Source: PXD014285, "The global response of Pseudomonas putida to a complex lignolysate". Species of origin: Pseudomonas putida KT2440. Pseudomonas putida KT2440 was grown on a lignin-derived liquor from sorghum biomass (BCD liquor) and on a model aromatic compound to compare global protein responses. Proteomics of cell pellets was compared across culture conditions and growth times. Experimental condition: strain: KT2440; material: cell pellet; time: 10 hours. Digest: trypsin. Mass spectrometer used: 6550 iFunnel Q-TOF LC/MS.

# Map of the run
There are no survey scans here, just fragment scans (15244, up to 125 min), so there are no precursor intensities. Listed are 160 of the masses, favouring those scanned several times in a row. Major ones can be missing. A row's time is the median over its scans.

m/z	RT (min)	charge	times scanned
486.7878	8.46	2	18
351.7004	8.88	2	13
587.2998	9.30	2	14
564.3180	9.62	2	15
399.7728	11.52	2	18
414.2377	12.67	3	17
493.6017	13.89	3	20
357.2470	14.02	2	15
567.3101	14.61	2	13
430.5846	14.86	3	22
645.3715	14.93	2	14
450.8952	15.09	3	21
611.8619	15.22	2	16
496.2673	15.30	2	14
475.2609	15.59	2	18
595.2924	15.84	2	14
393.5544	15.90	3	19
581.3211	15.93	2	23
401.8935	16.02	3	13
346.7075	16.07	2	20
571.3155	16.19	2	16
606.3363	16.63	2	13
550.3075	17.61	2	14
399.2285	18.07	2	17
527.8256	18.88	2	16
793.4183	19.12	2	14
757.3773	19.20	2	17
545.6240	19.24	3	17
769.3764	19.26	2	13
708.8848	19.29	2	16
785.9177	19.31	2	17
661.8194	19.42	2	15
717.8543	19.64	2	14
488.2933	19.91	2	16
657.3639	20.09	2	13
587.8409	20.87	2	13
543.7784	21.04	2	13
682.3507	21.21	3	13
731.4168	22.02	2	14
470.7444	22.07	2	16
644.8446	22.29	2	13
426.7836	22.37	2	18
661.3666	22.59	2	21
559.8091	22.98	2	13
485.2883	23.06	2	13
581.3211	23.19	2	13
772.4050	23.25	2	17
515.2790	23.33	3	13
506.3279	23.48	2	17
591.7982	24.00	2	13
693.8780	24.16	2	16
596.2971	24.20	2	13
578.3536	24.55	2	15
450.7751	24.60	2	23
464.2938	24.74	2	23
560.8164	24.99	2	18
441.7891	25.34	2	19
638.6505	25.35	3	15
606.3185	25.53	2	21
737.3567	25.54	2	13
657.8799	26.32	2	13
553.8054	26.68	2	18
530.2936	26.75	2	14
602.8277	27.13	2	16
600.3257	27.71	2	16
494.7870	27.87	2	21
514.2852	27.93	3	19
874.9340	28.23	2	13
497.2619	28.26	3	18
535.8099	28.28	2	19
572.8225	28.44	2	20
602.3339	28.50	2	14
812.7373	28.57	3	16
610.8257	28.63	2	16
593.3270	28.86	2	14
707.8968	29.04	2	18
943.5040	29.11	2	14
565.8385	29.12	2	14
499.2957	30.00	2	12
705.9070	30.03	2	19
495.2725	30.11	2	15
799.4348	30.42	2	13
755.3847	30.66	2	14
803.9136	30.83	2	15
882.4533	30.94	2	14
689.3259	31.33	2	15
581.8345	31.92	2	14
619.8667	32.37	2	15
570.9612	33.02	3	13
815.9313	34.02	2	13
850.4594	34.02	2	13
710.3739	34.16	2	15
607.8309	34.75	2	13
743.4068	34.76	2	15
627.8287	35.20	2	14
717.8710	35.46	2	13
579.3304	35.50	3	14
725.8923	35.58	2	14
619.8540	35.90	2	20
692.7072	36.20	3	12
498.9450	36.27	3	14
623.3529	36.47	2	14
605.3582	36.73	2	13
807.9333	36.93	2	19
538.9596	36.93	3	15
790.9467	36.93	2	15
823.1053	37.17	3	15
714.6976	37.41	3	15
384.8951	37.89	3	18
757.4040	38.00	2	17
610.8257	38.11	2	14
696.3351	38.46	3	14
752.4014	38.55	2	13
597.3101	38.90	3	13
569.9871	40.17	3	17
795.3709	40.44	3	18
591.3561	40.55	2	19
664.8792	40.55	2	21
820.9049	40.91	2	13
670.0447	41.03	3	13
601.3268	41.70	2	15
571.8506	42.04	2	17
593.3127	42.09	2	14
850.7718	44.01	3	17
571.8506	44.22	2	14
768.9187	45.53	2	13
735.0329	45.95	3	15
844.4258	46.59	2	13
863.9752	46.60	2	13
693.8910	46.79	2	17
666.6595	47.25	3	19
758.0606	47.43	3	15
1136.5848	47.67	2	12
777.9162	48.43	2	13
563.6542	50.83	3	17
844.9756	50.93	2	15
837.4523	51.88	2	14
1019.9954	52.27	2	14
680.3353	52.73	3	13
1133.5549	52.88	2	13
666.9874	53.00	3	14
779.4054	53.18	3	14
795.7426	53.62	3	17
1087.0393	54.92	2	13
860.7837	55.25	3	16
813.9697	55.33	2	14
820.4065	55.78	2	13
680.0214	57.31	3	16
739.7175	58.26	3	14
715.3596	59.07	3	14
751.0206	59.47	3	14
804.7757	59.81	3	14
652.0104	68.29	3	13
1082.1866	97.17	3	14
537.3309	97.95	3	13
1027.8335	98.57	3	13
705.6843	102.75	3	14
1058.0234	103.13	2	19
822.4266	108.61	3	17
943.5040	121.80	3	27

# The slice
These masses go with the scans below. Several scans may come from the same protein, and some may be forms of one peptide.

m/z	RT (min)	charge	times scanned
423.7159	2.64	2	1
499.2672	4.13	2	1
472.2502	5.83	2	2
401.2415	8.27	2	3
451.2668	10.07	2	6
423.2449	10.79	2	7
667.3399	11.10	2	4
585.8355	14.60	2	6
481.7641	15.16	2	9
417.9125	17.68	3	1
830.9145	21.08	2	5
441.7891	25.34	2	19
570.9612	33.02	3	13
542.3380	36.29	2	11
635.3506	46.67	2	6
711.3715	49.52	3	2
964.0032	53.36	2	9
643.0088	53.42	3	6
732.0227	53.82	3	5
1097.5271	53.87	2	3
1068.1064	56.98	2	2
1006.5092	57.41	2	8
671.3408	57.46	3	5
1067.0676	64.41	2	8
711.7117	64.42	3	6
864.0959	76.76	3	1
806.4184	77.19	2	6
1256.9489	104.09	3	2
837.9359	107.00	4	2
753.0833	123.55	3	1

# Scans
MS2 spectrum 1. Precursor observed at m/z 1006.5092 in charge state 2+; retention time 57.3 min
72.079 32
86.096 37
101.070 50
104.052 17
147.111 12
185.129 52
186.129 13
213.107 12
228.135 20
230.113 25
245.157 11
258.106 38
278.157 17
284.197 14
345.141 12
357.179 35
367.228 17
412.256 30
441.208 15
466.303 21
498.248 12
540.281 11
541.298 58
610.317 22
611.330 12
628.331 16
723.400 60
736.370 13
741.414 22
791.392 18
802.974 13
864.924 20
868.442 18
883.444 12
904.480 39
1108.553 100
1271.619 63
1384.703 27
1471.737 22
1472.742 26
Potential peptides:
* ALVQESIYPQFMEVVMK (very high, 99%)
Source protein: Aldehyde dehydrogenase (aldB-I, Q88QE9)
Matched peaks: 72.079: Imm-V; 86.096: Imm-L/I; 101.070: Imm-Q; 104.052: Imm-M; 147.111: y1+; 185.129: b2+; 228.135: internal VQ; 278.157: y2+; 284.197: b3+; 345.141: internal QES; 357.179: internal VQE; 412.256: b4+; 541.298: b5+; 610.317: b6-H2O+; 628.331: b6+; 723.400: b7-H2O+; 736.370: y6+; 741.414: b7+; 864.924: y14++; 883.444: y7+; 904.480: b8+; 1108.553: y9+; 1271.619: y10+; 1384.703: y11+; 1471.737: y12+; 1472.742: y12+ 13C

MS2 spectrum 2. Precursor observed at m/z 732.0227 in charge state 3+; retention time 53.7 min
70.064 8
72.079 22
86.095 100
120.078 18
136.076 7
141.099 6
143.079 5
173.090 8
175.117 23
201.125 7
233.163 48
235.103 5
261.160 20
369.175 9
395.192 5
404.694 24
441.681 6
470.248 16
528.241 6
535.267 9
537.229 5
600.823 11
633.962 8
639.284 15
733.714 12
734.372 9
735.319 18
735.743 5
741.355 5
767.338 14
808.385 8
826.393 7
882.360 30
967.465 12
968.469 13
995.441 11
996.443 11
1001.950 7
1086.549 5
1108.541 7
Potential peptides:
* FIPADAEAVTALLDQDAYDR (high, 90%)
Source protein: Glycine cleavage system H protein 1 (gcvH1, Q88P64)
Matched peaks: 70.064: Imm-P; 72.079: Imm-V; 86.095: Imm-L/I; 120.078: Imm-F; 136.076: Imm-Y; 173.090: internal TA; 175.117: y1+; 201.125: internal VT; 233.163: a2+; 261.160: b2+; 441.681: y7++; 639.284: y5+; 767.338: y6+; 882.360: y7+; 967.465: y18++; 995.441: y8+; 996.443: y8+ 13C; 1086.549: b11+; 1108.541: y9+

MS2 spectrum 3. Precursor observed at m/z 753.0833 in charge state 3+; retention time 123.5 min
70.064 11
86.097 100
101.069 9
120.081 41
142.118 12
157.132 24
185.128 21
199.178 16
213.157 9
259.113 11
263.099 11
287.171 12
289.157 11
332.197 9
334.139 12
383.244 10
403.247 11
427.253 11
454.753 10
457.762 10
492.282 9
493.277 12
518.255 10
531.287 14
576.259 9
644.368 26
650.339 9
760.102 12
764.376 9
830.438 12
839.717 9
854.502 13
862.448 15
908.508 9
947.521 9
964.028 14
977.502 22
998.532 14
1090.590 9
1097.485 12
Potential peptides:
* AIFPAGLAILEAIFDALELNR (high, 90%)
Source protein: Exopolyphosphatase (ppx, Q88CG5)
Matched peaks: 70.064: Imm-P; 86.097: Imm-L/I; 120.081: Imm-F; 157.132: a2+; 185.128: b2+; 289.157: y2+; 332.197: b3+; 334.139: internal FDA; 427.253: internal AILE; 531.287: y4+; 644.368: y5+; 830.438: y7+; 854.502: b9+; 977.502: y8+; 1090.590: y9+

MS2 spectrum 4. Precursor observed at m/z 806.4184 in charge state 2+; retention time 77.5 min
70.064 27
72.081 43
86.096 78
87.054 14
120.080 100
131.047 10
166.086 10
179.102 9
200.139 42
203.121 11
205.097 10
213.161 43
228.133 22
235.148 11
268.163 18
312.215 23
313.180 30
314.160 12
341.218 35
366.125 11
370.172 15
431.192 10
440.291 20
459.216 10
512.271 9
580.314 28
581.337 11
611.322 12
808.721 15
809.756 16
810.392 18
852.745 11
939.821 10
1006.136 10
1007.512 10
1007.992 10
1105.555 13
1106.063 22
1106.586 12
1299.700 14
Potential peptides:
* NLLVSYDINPLGFF (very high, 99%)
Source protein: Aldehyde dehydrogenase (aldB-I, Q88QE9)
Matched peaks: 70.064: Imm-P; 72.081: Imm-V; 86.096: Imm-L/I; 87.054: a1+; 120.080: Imm-F; 166.086: y1+; 200.139: a2+; 205.097: internal GF; 213.161: internal LV; 228.133: b2+; 268.163: internal PLG; 341.218: b3+; 370.172: y3+; 440.291: b4+; 580.314: y5+; 1299.700: b12+

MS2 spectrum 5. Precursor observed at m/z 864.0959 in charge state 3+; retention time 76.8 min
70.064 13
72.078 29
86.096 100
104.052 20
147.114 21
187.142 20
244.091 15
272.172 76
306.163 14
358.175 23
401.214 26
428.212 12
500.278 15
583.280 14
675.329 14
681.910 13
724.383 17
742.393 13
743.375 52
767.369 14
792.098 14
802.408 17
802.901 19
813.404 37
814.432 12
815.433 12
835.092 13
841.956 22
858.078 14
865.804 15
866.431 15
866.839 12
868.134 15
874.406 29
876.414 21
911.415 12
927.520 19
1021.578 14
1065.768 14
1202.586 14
Potential peptides: unassigned

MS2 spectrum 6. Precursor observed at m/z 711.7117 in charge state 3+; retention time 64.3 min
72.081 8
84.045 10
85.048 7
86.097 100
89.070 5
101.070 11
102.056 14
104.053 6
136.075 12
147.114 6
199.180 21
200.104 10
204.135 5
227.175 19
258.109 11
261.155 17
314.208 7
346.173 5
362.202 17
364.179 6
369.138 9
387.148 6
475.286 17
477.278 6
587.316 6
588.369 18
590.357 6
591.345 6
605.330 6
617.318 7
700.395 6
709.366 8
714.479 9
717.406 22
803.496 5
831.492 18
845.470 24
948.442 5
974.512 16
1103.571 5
Potential peptides:
* ILSYLQIAQEEGAELLTGGK (very high, 99%)
Source protein: Aldehyde dehydrogenase (aldB-I, Q88QE9)
Matched peaks: 84.045: Imm-E-H2O; 86.097: Imm-L/I; 101.070: Imm-Q; 102.056: Imm-E; 136.075: Imm-Y; 147.114: y1+; 199.180: a2+; 200.104: internal AQ; 204.135: y2+; 227.175: b2+; 258.109: internal QE; 261.155: y3+; 314.208: b3+; 362.202: y4+; 369.138: internal QEE-H2O; 387.148: internal QEE; 475.286: y5+; 477.278: b4+; 588.369: y6+; 590.357: b5+; 700.395: b6-H2O+; 717.406: y7+; 803.496: a7+; 831.492: b7+; 845.470: y9+; 974.512: y10+; 1103.571: y11+

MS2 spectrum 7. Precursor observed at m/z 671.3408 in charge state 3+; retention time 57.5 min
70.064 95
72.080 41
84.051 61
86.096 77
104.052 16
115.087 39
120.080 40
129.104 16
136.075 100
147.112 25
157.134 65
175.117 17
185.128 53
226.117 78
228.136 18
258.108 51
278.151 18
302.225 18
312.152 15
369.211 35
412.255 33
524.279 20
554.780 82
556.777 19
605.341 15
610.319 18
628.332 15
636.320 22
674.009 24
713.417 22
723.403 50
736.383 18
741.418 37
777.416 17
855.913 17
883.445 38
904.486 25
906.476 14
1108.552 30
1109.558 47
Same neutral mass as scan 1, at another charge and at about the same time. Recurring here: scan 1's b6+, b7+, b8+, y1+, y2+, y6+, y7+ and y9+.
Potential peptides:
* ALVQESIYPQFMEVVMK (very high, 99%)
Source protein: Aldehyde dehydrogenase (aldB-I, Q88QE9)
Matched peaks: 70.064: Imm-P; 72.080: Imm-V; 86.096: Imm-L/I; 104.052: Imm-M; 120.080: Imm-F; 129.104: y1-H2O+; 136.075: Imm-Y; 147.112: y1+; 157.134: a2+; 185.128: b2+; 226.117: internal PQ; 228.136: internal VQ; 258.108: internal QE; 278.151: y2+; 412.255: b4+; 524.279: b5-NH3+; 554.780: y9++; 605.341: y5+; 610.319: b6-H2O+; 628.332: b6+; 636.320: y10++; 713.417: a7+; 723.403: b7-H2O+; 736.383: y6+; 741.418: b7+; 855.913: y14-H2O++; 883.445: y7+; 904.486: b8+; 1108.552: y9+

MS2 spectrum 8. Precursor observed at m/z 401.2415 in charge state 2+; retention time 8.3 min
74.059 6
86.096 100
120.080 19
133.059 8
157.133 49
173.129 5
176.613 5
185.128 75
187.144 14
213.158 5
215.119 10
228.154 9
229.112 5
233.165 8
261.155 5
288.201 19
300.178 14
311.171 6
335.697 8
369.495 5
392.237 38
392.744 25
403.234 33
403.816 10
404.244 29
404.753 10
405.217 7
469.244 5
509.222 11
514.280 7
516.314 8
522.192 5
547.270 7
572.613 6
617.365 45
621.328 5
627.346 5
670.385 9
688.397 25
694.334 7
Potential peptides:
* IATLDIR (low, 50%)
* LATLDIR (low, 50%)
Source protein: serine-type D-Ala-D-Ala carboxypeptidase (dacA, Q88DM2)
Matched peaks for the first candidate: 74.059: Imm-T; 86.096: Imm-L/I; 157.133: a2+; 185.128: b2+; 288.201: y2+; 300.178: y5-H2O++; 335.697: y6-H2O++; 392.237: prec-H2O++; 403.234: y3+; 514.280: b5+; 516.314: y4+; 617.365: y5+; 670.385: y6-H2O+; 688.397: y6+

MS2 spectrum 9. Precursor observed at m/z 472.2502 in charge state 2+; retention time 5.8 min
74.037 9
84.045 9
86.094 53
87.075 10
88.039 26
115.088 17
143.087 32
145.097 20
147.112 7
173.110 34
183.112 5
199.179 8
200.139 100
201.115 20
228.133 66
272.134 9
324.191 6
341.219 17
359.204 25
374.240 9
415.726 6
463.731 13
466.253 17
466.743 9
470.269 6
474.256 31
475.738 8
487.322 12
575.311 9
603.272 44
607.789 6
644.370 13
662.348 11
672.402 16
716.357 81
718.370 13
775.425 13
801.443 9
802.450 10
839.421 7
Potential peptides: unassigned

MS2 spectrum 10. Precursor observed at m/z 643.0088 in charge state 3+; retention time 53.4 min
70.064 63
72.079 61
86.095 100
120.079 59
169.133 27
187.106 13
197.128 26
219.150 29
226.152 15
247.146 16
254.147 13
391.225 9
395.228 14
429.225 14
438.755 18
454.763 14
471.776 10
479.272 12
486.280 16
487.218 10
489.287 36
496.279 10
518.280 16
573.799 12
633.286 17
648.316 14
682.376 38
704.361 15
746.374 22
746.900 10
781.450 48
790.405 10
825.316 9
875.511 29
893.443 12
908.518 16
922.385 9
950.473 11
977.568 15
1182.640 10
Potential peptides:
* VFQEEIFGPVVSVTTFK (very high, 99%)
Source protein: Aldehyde dehydrogenase (aldB-I, Q88QE9)
Matched peaks: 70.064: Imm-P; 72.079: Imm-V; 86.095: Imm-L/I; 120.079: Imm-F; 169.133: internal PV-CO; 187.106: internal VS; 197.128: internal PV; 219.150: a2+; 247.146: b2+; 391.225: y7++; 395.228: y3+; 487.218: b4-NH3+; 489.287: y9++; 496.279: y4+; 518.280: y14+++; 633.286: b5+; 682.376: y6+; 746.374: b6+; 781.450: y7+; 893.443: b7+; 950.473: b8+; 977.568: y9+

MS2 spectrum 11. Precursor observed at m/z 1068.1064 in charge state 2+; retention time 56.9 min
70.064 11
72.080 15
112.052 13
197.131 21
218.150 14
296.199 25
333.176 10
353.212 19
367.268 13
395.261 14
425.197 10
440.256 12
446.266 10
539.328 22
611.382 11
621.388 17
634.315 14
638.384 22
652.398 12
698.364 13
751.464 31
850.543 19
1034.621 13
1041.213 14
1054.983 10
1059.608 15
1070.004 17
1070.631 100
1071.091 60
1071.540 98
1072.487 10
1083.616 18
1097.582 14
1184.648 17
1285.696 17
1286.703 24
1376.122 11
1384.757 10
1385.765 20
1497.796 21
Potential peptides:
* VPVVGSVIVTTPQDLALLDAK (very high, 99%)
Source protein: Iron-sulfur cluster carrier protein (mrp, Q88NV6)
Matched peaks: 70.064: Imm-P; 72.080: Imm-V; 197.131: b2+; 218.150: y2+; 296.199: b3+; 333.176: y3+; 367.268: a4+; 395.261: b4+; 446.266: y4+; 539.328: b6+; 638.384: b7+; 751.464: b8+; 850.543: b9+; 1034.621: b11-H2O+; 1059.608: prec-NH3++; 1083.616: y10+; 1184.648: y11+; 1285.696: y12+; 1286.703: y12+ 13C; 1384.757: y13+

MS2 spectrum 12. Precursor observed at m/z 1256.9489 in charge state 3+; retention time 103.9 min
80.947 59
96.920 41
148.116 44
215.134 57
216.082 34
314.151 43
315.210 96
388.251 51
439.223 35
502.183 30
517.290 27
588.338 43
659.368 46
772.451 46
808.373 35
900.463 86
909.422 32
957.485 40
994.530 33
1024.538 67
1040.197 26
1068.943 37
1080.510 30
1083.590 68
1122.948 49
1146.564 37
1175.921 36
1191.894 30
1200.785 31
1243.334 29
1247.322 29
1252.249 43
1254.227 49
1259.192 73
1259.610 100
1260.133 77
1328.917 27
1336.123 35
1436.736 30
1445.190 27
Potential peptides: unknown

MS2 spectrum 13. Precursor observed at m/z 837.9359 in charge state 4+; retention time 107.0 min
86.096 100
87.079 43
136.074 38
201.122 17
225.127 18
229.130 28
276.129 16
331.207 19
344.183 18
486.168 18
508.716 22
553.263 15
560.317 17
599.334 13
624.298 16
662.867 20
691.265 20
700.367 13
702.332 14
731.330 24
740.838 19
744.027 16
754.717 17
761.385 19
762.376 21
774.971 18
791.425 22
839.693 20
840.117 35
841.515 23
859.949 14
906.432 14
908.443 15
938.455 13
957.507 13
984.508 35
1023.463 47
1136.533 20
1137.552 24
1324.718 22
Potential peptides: no peptide assigned

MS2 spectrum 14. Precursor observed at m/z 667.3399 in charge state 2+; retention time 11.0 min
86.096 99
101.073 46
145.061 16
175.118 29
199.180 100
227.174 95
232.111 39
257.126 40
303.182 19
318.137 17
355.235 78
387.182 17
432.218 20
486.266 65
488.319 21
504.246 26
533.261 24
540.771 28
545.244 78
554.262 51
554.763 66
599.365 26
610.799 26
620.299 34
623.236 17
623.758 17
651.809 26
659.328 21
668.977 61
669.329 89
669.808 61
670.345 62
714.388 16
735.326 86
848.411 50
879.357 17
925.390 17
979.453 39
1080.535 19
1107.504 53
Potential peptides:
* ILQMLDSTEQR (very high, 99%)
Source protein: Ferric uptake regulation protein (fur, Q52083)
Matched peaks: 86.096: Imm-L/I; 175.118: y1+; 199.180: a2+; 227.174: b2+; 303.182: y2+; 355.235: b3+; 432.218: y3+; 486.266: b4+; 533.261: y4+; 545.244: y9-H2O++; 554.262: y9++; 554.763: y9++ 13C; 599.365: b5+; 610.799: y10++; 620.299: y5+; 714.388: b6+; 735.326: y6+; 848.411: y7+; 979.453: y8+; 1107.504: y9+

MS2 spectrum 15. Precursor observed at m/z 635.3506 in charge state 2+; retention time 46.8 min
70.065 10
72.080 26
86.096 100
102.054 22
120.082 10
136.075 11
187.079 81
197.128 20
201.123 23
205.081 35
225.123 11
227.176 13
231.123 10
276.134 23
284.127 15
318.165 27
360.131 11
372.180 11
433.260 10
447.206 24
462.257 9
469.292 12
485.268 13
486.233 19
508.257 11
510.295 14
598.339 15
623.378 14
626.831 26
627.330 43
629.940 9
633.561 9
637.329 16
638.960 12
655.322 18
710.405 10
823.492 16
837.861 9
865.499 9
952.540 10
Potential peptides:
* VTPGEILIEIEG (high, 90%)
Source protein: Pyruvate carboxylase subunit B (pycB, Q88C37)
Matched peaks: 70.065: Imm-P; 72.080: Imm-V; 86.096: Imm-L/I; 102.054: Imm-E; 201.123: b2+; 205.081: y2+; 318.165: y3+; 447.206: y4+; 623.378: internal PGEILI; 626.831: prec-NH3++; 710.405: b7+; 823.492: b8+; 952.540: b9+

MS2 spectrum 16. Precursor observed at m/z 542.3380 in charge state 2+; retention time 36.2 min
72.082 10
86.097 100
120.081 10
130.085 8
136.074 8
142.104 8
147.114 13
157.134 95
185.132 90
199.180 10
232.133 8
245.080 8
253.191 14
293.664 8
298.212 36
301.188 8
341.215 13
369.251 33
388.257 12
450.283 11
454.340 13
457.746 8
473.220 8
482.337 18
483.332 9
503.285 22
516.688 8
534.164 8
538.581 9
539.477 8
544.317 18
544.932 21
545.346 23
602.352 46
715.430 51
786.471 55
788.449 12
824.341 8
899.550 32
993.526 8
Potential peptides:
* ALLALVDQLK (very high, 99%)
Source protein: Alanine--tRNA ligase (alaS, Q88EI8)
Matched peaks: 72.082: Imm-V; 86.097: Imm-L/I; 130.085: y1-NH3+; 147.114: y1+; 157.134: a2+; 185.132: b2+; 298.212: b3+; 369.251: b4+; 388.257: y3+; 450.283: y8++; 454.340: a5+; 482.337: b5+; 503.285: y4+; 602.352: y5+; 715.430: y6+; 786.471: y7+; 899.550: y8+

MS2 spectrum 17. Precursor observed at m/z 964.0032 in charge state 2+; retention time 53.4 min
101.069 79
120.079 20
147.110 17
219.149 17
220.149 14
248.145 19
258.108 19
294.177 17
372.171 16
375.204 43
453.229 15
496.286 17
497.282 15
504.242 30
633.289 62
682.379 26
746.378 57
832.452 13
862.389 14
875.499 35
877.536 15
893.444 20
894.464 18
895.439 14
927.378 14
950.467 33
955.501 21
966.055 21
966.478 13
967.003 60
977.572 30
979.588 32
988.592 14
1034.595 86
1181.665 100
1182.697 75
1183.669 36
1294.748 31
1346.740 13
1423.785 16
Same neutral mass as scan 10, at another charge and at about the same time. The peaks in common include scan 10's b5+, b6+, b7+, b8+, y4+, y6+ and y9+.
Potential peptides:
* VFQEEIFGPVVSVTTFK (very high, 99%)
Source protein: Aldehyde dehydrogenase (aldB-I, Q88QE9)
Matched peaks: 120.079: Imm-F; 147.110: y1+; 219.149: a2+; 258.108: internal QE; 294.177: y2+; 375.204: b3+; 496.286: y4+; 504.242: b4+; 633.289: b5+; 682.379: y6+; 746.378: b6+; 893.444: b7+; 950.467: b8+; 955.501: prec-NH3++; 977.572: y9+; 1034.595: y10+; 1181.665: y11+; 1294.748: y12+; 1423.785: y13+

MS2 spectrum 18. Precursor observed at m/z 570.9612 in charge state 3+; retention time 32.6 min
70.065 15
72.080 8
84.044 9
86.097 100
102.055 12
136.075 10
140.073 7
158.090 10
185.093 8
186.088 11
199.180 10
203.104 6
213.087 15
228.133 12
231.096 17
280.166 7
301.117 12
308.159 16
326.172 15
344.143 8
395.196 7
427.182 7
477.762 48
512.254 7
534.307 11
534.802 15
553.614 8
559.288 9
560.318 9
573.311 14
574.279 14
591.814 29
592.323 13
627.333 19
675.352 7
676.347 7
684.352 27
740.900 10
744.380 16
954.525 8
Potential peptides:
* ETLNADIPLAVDHFR (very high, 99%)
Source protein: Aldehyde dehydrogenase (aldB-I, Q88QE9)
Matched peaks: 70.065: Imm-P; 72.080: Imm-V; 84.044: Imm-E-H2O; 86.097: Imm-L/I; 102.055: a1+; 158.090: y1-NH3+; 186.088: internal NA; 203.104: a2+; 213.087: b2-H2O+; 228.133: internal LN; 231.096: b2+; 301.117: internal NAD; 326.172: b3-H2O+; 477.762: y8++; 534.307: y9++; 574.279: y4+; 591.814: y10++; 627.333: y11++; 675.352: y12-H2O++; 684.352: y12++; 740.900: y13++; 744.380: y6+; 954.525: y8+

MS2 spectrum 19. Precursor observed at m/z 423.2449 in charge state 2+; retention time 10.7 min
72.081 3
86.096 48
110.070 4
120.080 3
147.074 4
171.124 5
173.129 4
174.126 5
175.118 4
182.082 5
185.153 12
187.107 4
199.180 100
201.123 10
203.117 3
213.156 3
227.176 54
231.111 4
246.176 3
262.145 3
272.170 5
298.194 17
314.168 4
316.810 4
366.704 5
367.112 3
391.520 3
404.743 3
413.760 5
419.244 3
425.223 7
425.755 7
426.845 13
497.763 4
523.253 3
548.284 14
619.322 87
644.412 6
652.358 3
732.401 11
Potential peptides:
* LIAEFPR (very high, 99%)
Source protein: Aldehyde dehydrogenase (aldB-I, Q88QE9)
Matched peaks: 86.096: Imm-L/I; 120.080: Imm-F; 175.118: y1+; 199.180: a2+; 227.176: b2+; 272.170: y2+; 314.168: internal IAE; 366.704: y6++; 419.244: y3+; 548.284: y4+; 619.322: y5+; 732.401: y6+

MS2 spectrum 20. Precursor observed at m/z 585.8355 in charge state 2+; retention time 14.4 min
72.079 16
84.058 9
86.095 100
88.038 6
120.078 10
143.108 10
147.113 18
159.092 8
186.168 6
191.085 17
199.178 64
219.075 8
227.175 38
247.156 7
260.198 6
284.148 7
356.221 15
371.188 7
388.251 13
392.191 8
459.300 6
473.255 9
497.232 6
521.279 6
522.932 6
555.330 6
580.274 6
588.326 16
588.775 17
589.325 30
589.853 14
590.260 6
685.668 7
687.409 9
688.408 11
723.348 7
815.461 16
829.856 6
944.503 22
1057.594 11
Potential peptides:
* ILEQDLAQLK (very high, 99%)
Source protein: Alanine--tRNA ligase (alaS, Q88EI8)
Matched peaks: 86.095: Imm-L/I; 147.113: y1+; 199.178: a2+; 227.175: b2+; 260.198: y2+; 356.221: b3+; 388.251: y3+; 459.300: y4+; 687.409: y6+; 815.461: y7+; 944.503: y8+; 1057.594: y9+

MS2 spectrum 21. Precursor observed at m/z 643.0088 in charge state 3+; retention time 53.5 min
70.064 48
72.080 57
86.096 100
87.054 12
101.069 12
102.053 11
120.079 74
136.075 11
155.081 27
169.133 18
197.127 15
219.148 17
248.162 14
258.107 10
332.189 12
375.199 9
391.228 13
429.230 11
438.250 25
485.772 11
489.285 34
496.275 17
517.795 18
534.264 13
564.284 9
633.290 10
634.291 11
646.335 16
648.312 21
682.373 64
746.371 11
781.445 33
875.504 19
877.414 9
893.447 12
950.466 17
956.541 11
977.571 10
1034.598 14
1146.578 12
The same precursor as scan 10 and at about the same time. The peaks in common include scan 10's b7+, b8+, y4+, y6+, y7+, y7++, y9+ and y9++.
Potential peptides:
* VFQEEIFGPVVSVTTFK (very high, 99%)
Source protein: Aldehyde dehydrogenase (aldB-I, Q88QE9)
Matched peaks: 70.064: Imm-P; 72.080: Imm-V; 86.096: Imm-L/I; 101.069: Imm-Q; 120.079: Imm-F; 155.081: internal GP; 169.133: internal PV-CO; 197.127: internal PV; 219.148: a2+; 258.107: internal QE; 375.199: b3+; 391.228: y7++; 489.285: y9++; 496.275: y4+; 517.795: y10++; 633.290: b5+; 682.373: y6+; 746.371: b6+; 781.445: y7+; 893.447: b7+; 950.466: b8+; 977.571: y9+; 1034.598: y10+; 1146.578: b10+

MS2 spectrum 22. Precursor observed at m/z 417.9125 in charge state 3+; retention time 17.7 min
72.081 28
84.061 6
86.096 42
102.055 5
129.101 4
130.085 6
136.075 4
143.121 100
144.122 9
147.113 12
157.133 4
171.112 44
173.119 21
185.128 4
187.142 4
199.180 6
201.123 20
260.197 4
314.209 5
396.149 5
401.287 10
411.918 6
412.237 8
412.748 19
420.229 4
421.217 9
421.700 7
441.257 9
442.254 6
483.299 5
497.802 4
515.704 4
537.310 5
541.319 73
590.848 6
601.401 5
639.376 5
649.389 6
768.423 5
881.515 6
Potential peptides:
* AVSLIEHELIK (very high, 99%)
Source protein: Large ribosomal subunit protein bL17 (rplQ, Q88QL0)
Matched peaks: 72.081: Imm-V; 86.096: Imm-L/I; 102.055: Imm-E; 129.101: y1-H2O+; 130.085: y1-NH3+; 143.121: a2+; 144.122: a2+ 13C; 147.113: y1+; 171.112: b2+; 187.142: y3++; 201.123: internal SL; 260.197: y2+; 396.149: internal EHE; 412.237: prec-NH3+++; 441.257: y7++; 497.802: y8++; 541.319: y9++; 590.848: y10++; 639.376: y5+; 768.423: y6+; 881.515: y7+

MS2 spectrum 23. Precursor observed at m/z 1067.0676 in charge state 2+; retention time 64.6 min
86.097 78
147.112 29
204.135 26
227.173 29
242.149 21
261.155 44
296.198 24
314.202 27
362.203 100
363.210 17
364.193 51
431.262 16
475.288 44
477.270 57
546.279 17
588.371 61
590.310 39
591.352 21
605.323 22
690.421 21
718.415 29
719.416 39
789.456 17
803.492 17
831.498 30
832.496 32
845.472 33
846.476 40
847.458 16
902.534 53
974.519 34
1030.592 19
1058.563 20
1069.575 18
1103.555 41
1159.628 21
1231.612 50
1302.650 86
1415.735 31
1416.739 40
Same neutral mass as scan 6, at another charge and at about the same time. The peaks in common include scan 6's y2+, y3+, y4+, y5+, y6+, y9+, y10+ and y11+.
Potential peptides:
* ILSYLQIAQEEGAELLTGGK (very high, 99%)
Source protein: Aldehyde dehydrogenase (aldB-I, Q88QE9)
Matched peaks: 86.097: Imm-L/I; 147.112: y1+; 204.135: y2+; 227.173: b2+; 242.149: internal LQ; 261.155: y3+; 296.198: b3-H2O+; 314.202: b3+; 362.203: y4+; 475.288: y5+; 477.270: b4+; 588.371: y6+; 690.421: a6+; 718.415: b6+; 831.498: b7+; 845.472: y9+; 902.534: b8+; 974.519: y10+; 1030.592: b9+; 1058.563: prec-NH3++; 1103.555: y11+; 1159.628: b10+; 1231.612: y12+; 1302.650: y13+; 1415.735: y14+; 1416.739: b13+

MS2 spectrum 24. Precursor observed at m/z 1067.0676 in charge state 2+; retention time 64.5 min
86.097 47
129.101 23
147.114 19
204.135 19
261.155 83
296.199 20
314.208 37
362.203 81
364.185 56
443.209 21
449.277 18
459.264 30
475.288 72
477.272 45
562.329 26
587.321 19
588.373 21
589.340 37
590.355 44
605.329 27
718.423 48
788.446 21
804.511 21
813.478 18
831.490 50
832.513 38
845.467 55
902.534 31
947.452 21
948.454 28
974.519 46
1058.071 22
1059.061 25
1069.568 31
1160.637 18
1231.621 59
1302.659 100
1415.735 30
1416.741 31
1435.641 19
Same precursor as scan 23 and at about the same time. Shared peaks include that scan's y4+, y5+, y6+, y9+, y10+, y12+, y13+ and y14+.
Potential peptides:
* ILSYLQIAQEEGAELLTGGK (very high, 99%)
Source protein: Aldehyde dehydrogenase (aldB-I, Q88QE9)
Matched peaks: 86.097: Imm-L/I; 129.101: y1-H2O+; 147.114: y1+; 204.135: y2+; 261.155: y3+; 296.199: b3-H2O+; 314.208: b3+; 362.203: y4+; 364.185: internal LSY; 449.277: a4+; 459.264: b4-H2O+; 475.288: y5+; 477.272: b4+; 588.373: y6+; 590.355: b5+; 718.423: b6+; 788.446: y8+; 813.478: b7-H2O+; 831.490: b7+; 845.467: y9+; 902.534: b8+; 974.519: y10+; 1058.071: prec-H2O++; 1231.621: y12+; 1302.659: y13+; 1415.735: y14+; 1416.741: b13+

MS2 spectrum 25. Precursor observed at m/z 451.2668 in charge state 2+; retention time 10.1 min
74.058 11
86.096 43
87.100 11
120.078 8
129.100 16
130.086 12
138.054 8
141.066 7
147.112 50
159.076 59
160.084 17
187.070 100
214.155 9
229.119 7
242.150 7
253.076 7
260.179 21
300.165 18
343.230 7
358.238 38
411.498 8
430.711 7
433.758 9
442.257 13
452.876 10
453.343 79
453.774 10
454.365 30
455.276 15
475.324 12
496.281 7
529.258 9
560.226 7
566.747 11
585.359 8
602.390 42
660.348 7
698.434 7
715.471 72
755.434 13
Potential peptides:
* GELQTLIK (high, 95%)
Source protein: Glutaredoxin (grxD, Q88NX2)
Matched peaks: 86.096: Imm-L/I; 130.086: y1-NH3+; 147.112: y1+; 159.076: a2+; 187.070: b2+; 214.155: internal LQ-CO; 242.150: internal LQ; 358.238: y6++; 442.257: prec-H2O++; 529.258: b5+; 585.359: y5-NH3+; 602.390: y5+; 698.434: y6-NH3+; 715.471: y6+; 755.434: b7+

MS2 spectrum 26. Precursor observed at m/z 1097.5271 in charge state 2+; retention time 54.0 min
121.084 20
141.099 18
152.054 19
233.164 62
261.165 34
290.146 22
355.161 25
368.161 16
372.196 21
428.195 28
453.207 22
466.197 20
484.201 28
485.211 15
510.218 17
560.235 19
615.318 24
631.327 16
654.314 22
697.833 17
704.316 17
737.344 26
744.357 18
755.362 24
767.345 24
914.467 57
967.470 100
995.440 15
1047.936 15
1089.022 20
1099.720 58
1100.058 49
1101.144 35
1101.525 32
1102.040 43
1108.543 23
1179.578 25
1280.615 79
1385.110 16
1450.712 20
Same neutral mass as scan 2, in a different charge state and at about the same time. Shared peaks include scan 2's y6+, y8+, y9+ and y18++.
Potential peptides:
* FIPADAEAVTALLDQDAYDR (very high, 99%)
Source protein: Glycine cleavage system H protein 1 (gcvH1, Q88P64)
Matched peaks: 233.164: a2+; 290.146: y2+; 355.161: internal PADA; 453.207: y3+; 615.318: b6+; 744.357: b7+; 767.345: y6+; 914.467: b9+; 967.470: y18++; 995.440: y8+; 1089.022: prec-NH3++; 1108.543: y9+; 1179.578: y10+; 1280.615: y11+; 1450.712: y13+

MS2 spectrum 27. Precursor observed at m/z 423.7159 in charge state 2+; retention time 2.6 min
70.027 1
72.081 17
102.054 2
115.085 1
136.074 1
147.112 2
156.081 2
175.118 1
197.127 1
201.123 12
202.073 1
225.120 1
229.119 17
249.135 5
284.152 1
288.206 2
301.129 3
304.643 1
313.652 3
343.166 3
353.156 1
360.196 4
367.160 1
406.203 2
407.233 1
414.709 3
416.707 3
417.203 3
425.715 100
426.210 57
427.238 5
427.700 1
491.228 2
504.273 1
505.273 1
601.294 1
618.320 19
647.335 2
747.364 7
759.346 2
Potential peptides:
* VENSELR (very high, 99%)
Source protein: Ferric uptake regulation protein (fur, Q52083)
Matched peaks: 72.081: Imm-V; 102.054: Imm-E; 175.118: y1+; 201.123: a2+; 229.119: b2+; 288.206: y2+; 343.166: b3+; 414.709: prec-H2O++; 504.273: y4+; 601.294: y5-NH3+; 618.320: y5+; 747.364: y6+

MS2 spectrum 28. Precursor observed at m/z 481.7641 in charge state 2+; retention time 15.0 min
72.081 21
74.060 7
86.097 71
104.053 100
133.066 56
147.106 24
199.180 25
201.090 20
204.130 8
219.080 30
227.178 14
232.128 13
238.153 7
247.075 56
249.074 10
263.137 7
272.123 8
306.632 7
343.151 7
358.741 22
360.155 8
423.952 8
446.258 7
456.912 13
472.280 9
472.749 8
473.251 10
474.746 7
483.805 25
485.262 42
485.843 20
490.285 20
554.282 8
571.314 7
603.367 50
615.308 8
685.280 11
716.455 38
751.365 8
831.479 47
Potential peptides:
* MDIIETIK (very high, 98%)
Source protein: Glutaredoxin (grxD, Q88NX2)
Matched peaks: 74.060: Imm-T; 86.097: Imm-L/I; 104.053: Imm-M; 219.080: a2+; 247.075: b2+; 360.155: b3+; 472.280: y4-H2O+; 473.251: b4+; 490.285: y4+; 603.367: y5+; 716.455: y6+; 831.479: y7+

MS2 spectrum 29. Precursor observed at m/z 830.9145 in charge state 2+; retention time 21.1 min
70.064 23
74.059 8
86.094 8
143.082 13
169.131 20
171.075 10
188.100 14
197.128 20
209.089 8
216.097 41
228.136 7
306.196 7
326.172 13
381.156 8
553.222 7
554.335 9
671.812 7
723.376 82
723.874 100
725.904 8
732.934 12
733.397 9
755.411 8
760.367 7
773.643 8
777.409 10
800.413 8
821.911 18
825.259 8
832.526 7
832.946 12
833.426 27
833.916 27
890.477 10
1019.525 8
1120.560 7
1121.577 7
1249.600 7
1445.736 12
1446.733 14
Potential peptides:
* NTPVETELTDIETAK (low, 45%)
* NTPVETEITDIETAK (low, 45%)
Source protein: Alanine--tRNA ligase (alaS, Q88EI8)
Matched peaks for the first candidate: 70.064: Imm-P; 74.059: Imm-T; 86.094: Imm-L/I; 188.100: a2+; 216.097: b2+; 326.172: internal PVE; 723.376: y13++; 723.874: y13++ 13C; 760.367: y7-NH3+; 777.409: y7+; 821.911: prec-H2O++; 890.477: y8+; 1019.525: y9+; 1120.560: y10+; 1249.600: y11+; 1445.736: y13+; 1446.733: y13+ 13C

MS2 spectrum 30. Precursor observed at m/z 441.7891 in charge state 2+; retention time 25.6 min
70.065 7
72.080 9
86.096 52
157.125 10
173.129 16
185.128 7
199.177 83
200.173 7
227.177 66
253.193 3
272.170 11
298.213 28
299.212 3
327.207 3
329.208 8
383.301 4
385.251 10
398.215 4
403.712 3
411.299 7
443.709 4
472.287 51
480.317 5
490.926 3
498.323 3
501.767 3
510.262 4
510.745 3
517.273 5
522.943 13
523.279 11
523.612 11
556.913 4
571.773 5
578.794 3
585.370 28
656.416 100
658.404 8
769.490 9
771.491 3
Potential peptides:
* LLAISLPR (very high, 98%)
Source protein: Large ribosomal subunit protein uL5 (rplE, Q88QM3)
Matched peaks: 70.065: Imm-P; 86.096: Imm-L/I; 185.128: internal LA; 199.177: a2+; 227.177: b2+; 272.170: y2+; 298.213: b3+; 383.301: a4+; 385.251: y3+; 411.299: b4+; 472.287: y4+; 480.317: b5-H2O+; 498.323: b5+; 585.370: y5+; 656.416: y6+; 769.490: y7+

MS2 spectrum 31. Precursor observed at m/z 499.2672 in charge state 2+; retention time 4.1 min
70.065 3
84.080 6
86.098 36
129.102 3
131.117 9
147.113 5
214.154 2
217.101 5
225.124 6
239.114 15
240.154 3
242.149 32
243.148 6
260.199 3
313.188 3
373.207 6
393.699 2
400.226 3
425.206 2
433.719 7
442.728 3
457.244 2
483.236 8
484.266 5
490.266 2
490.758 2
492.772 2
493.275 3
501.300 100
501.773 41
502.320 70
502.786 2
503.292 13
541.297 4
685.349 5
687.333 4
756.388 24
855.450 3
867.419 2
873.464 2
Potential peptides:
* IQAGSPAPEK (very high, 99%)
Source protein: Translational regulator CsrA (csrA, Q88G93)
Matched peaks: 70.065: Imm-P; 84.080: Imm-K-NH3; 86.098: Imm-L/I; 129.102: y1-H2O+; 147.113: y1+; 214.154: a2+; 225.124: b2-NH3+; 242.149: b2+; 313.188: b3+; 373.207: y3+; 433.719: y9-H2O++; 442.728: y9++; 457.244: b5+; 490.266: prec-H2O++; 490.758: prec-NH3++; 541.297: y5+; 685.349: y7+; 756.388: y8+; 867.419: y9-NH3+

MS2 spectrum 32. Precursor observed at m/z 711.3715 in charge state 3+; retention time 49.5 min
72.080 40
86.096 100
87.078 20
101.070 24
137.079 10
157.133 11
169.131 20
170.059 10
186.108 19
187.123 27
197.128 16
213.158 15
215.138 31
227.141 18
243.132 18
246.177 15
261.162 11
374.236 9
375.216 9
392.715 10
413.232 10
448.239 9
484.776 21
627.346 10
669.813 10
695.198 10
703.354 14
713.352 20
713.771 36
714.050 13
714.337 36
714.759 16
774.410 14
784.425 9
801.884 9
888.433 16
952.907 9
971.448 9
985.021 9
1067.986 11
Potential peptides:
* IEAVTGAAALAYLNAAEEQVK (high, 90%)
Source protein: Alanine--tRNA ligase (alaS, Q88EI8)
Matched peaks: 72.080: Imm-V; 86.096: Imm-L/I; 101.070: Imm-Q; 215.138: a2+; 243.132: b2+; 246.177: y2+; 374.236: y3+; 413.232: b4+; 703.354: y6+; 774.410: y7+; 784.425: b9+; 888.433: y8+

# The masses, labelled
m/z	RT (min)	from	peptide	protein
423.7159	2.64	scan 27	VENSELR	fur
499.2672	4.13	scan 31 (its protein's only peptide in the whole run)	IQAGSPAPEK	csrA (rests on one peptide)
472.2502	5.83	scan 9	unknown	-
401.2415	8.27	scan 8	IATLDIR (I or L uncertain)	dacA
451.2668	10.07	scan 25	GELQTLIK	grxD
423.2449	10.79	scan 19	LIAEFPR	aldB-I
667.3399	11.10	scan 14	ILQMLDSTEQR	fur
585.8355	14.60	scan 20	ILEQDLAQLK	alaS
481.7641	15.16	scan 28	MDIIETIK	grxD
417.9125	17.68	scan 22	AVSLIEHELIK	rplQ
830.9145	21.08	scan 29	NTPVETELTDIETAK (I or L uncertain)	alaS
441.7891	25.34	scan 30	LLAISLPR	rplE
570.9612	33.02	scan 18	ETLNADIPLAVDHFR	aldB-I
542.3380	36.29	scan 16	ALLALVDQLK	alaS
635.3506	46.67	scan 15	VTPGEILIEIEG	pycB
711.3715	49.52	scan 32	IEAVTGAAALAYLNAAEEQVK	alaS
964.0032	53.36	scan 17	VFQEEIFGPVVSVTTFK	aldB-I
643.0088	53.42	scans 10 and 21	VFQEEIFGPVVSVTTFK	aldB-I
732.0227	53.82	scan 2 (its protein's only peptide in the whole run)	FIPADAEAVTALLDQDAYDR	gcvH1 (rests on one peptide)
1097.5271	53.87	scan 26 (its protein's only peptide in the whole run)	FIPADAEAVTALLDQDAYDR	gcvH1 (rests on one peptide)
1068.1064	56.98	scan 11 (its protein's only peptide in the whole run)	VPVVGSVIVTTPQDLALLDAK	mrp (rests on one peptide)
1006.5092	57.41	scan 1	ALVQESIYPQFMEVVMK	aldB-I
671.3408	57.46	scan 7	ALVQESIYPQFMEVVMK	aldB-I
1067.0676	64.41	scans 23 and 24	ILSYLQIAQEEGAELLTGGK	aldB-I
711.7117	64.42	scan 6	ILSYLQIAQEEGAELLTGGK	aldB-I
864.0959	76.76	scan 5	unknown	-
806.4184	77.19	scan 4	NLLVSYDINPLGFF	aldB-I
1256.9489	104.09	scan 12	unknown	-
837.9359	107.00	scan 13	unknown	-
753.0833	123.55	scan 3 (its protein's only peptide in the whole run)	AIFPAGLAILEAIFDALELNR	ppx (rests on one peptide)

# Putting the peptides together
- Scans 1, 4, 6, 7, 10, 17, 18, 19, 21, 23 and 24: 6 peptides of Aldehyde dehydrogenase (aldB-I, Q88QE9). These scans cover residues 46-52, 112-126, 307-323, 352-371, 398-414 and 493-506 of its 506 residues.
- Scans 14 and 27: 2 peptides of Ferric uptake regulation protein (fur, Q52083). These scans cover residues 2-8 and 21-31 of its 134 residues.
- Scans 16, 20, 29 and 32: 4 peptides of Alanine--tRNA ligase (alaS, Q88EI8). These scans cover residues 375-384, 621-635, 694-714 and 784-793 of its 874 residues.
- Scans 25 and 28: 2 peptides of Glutaredoxin (grxD, Q88NX2). These scans cover residues 1-8 and 93-100 of its 111 residues.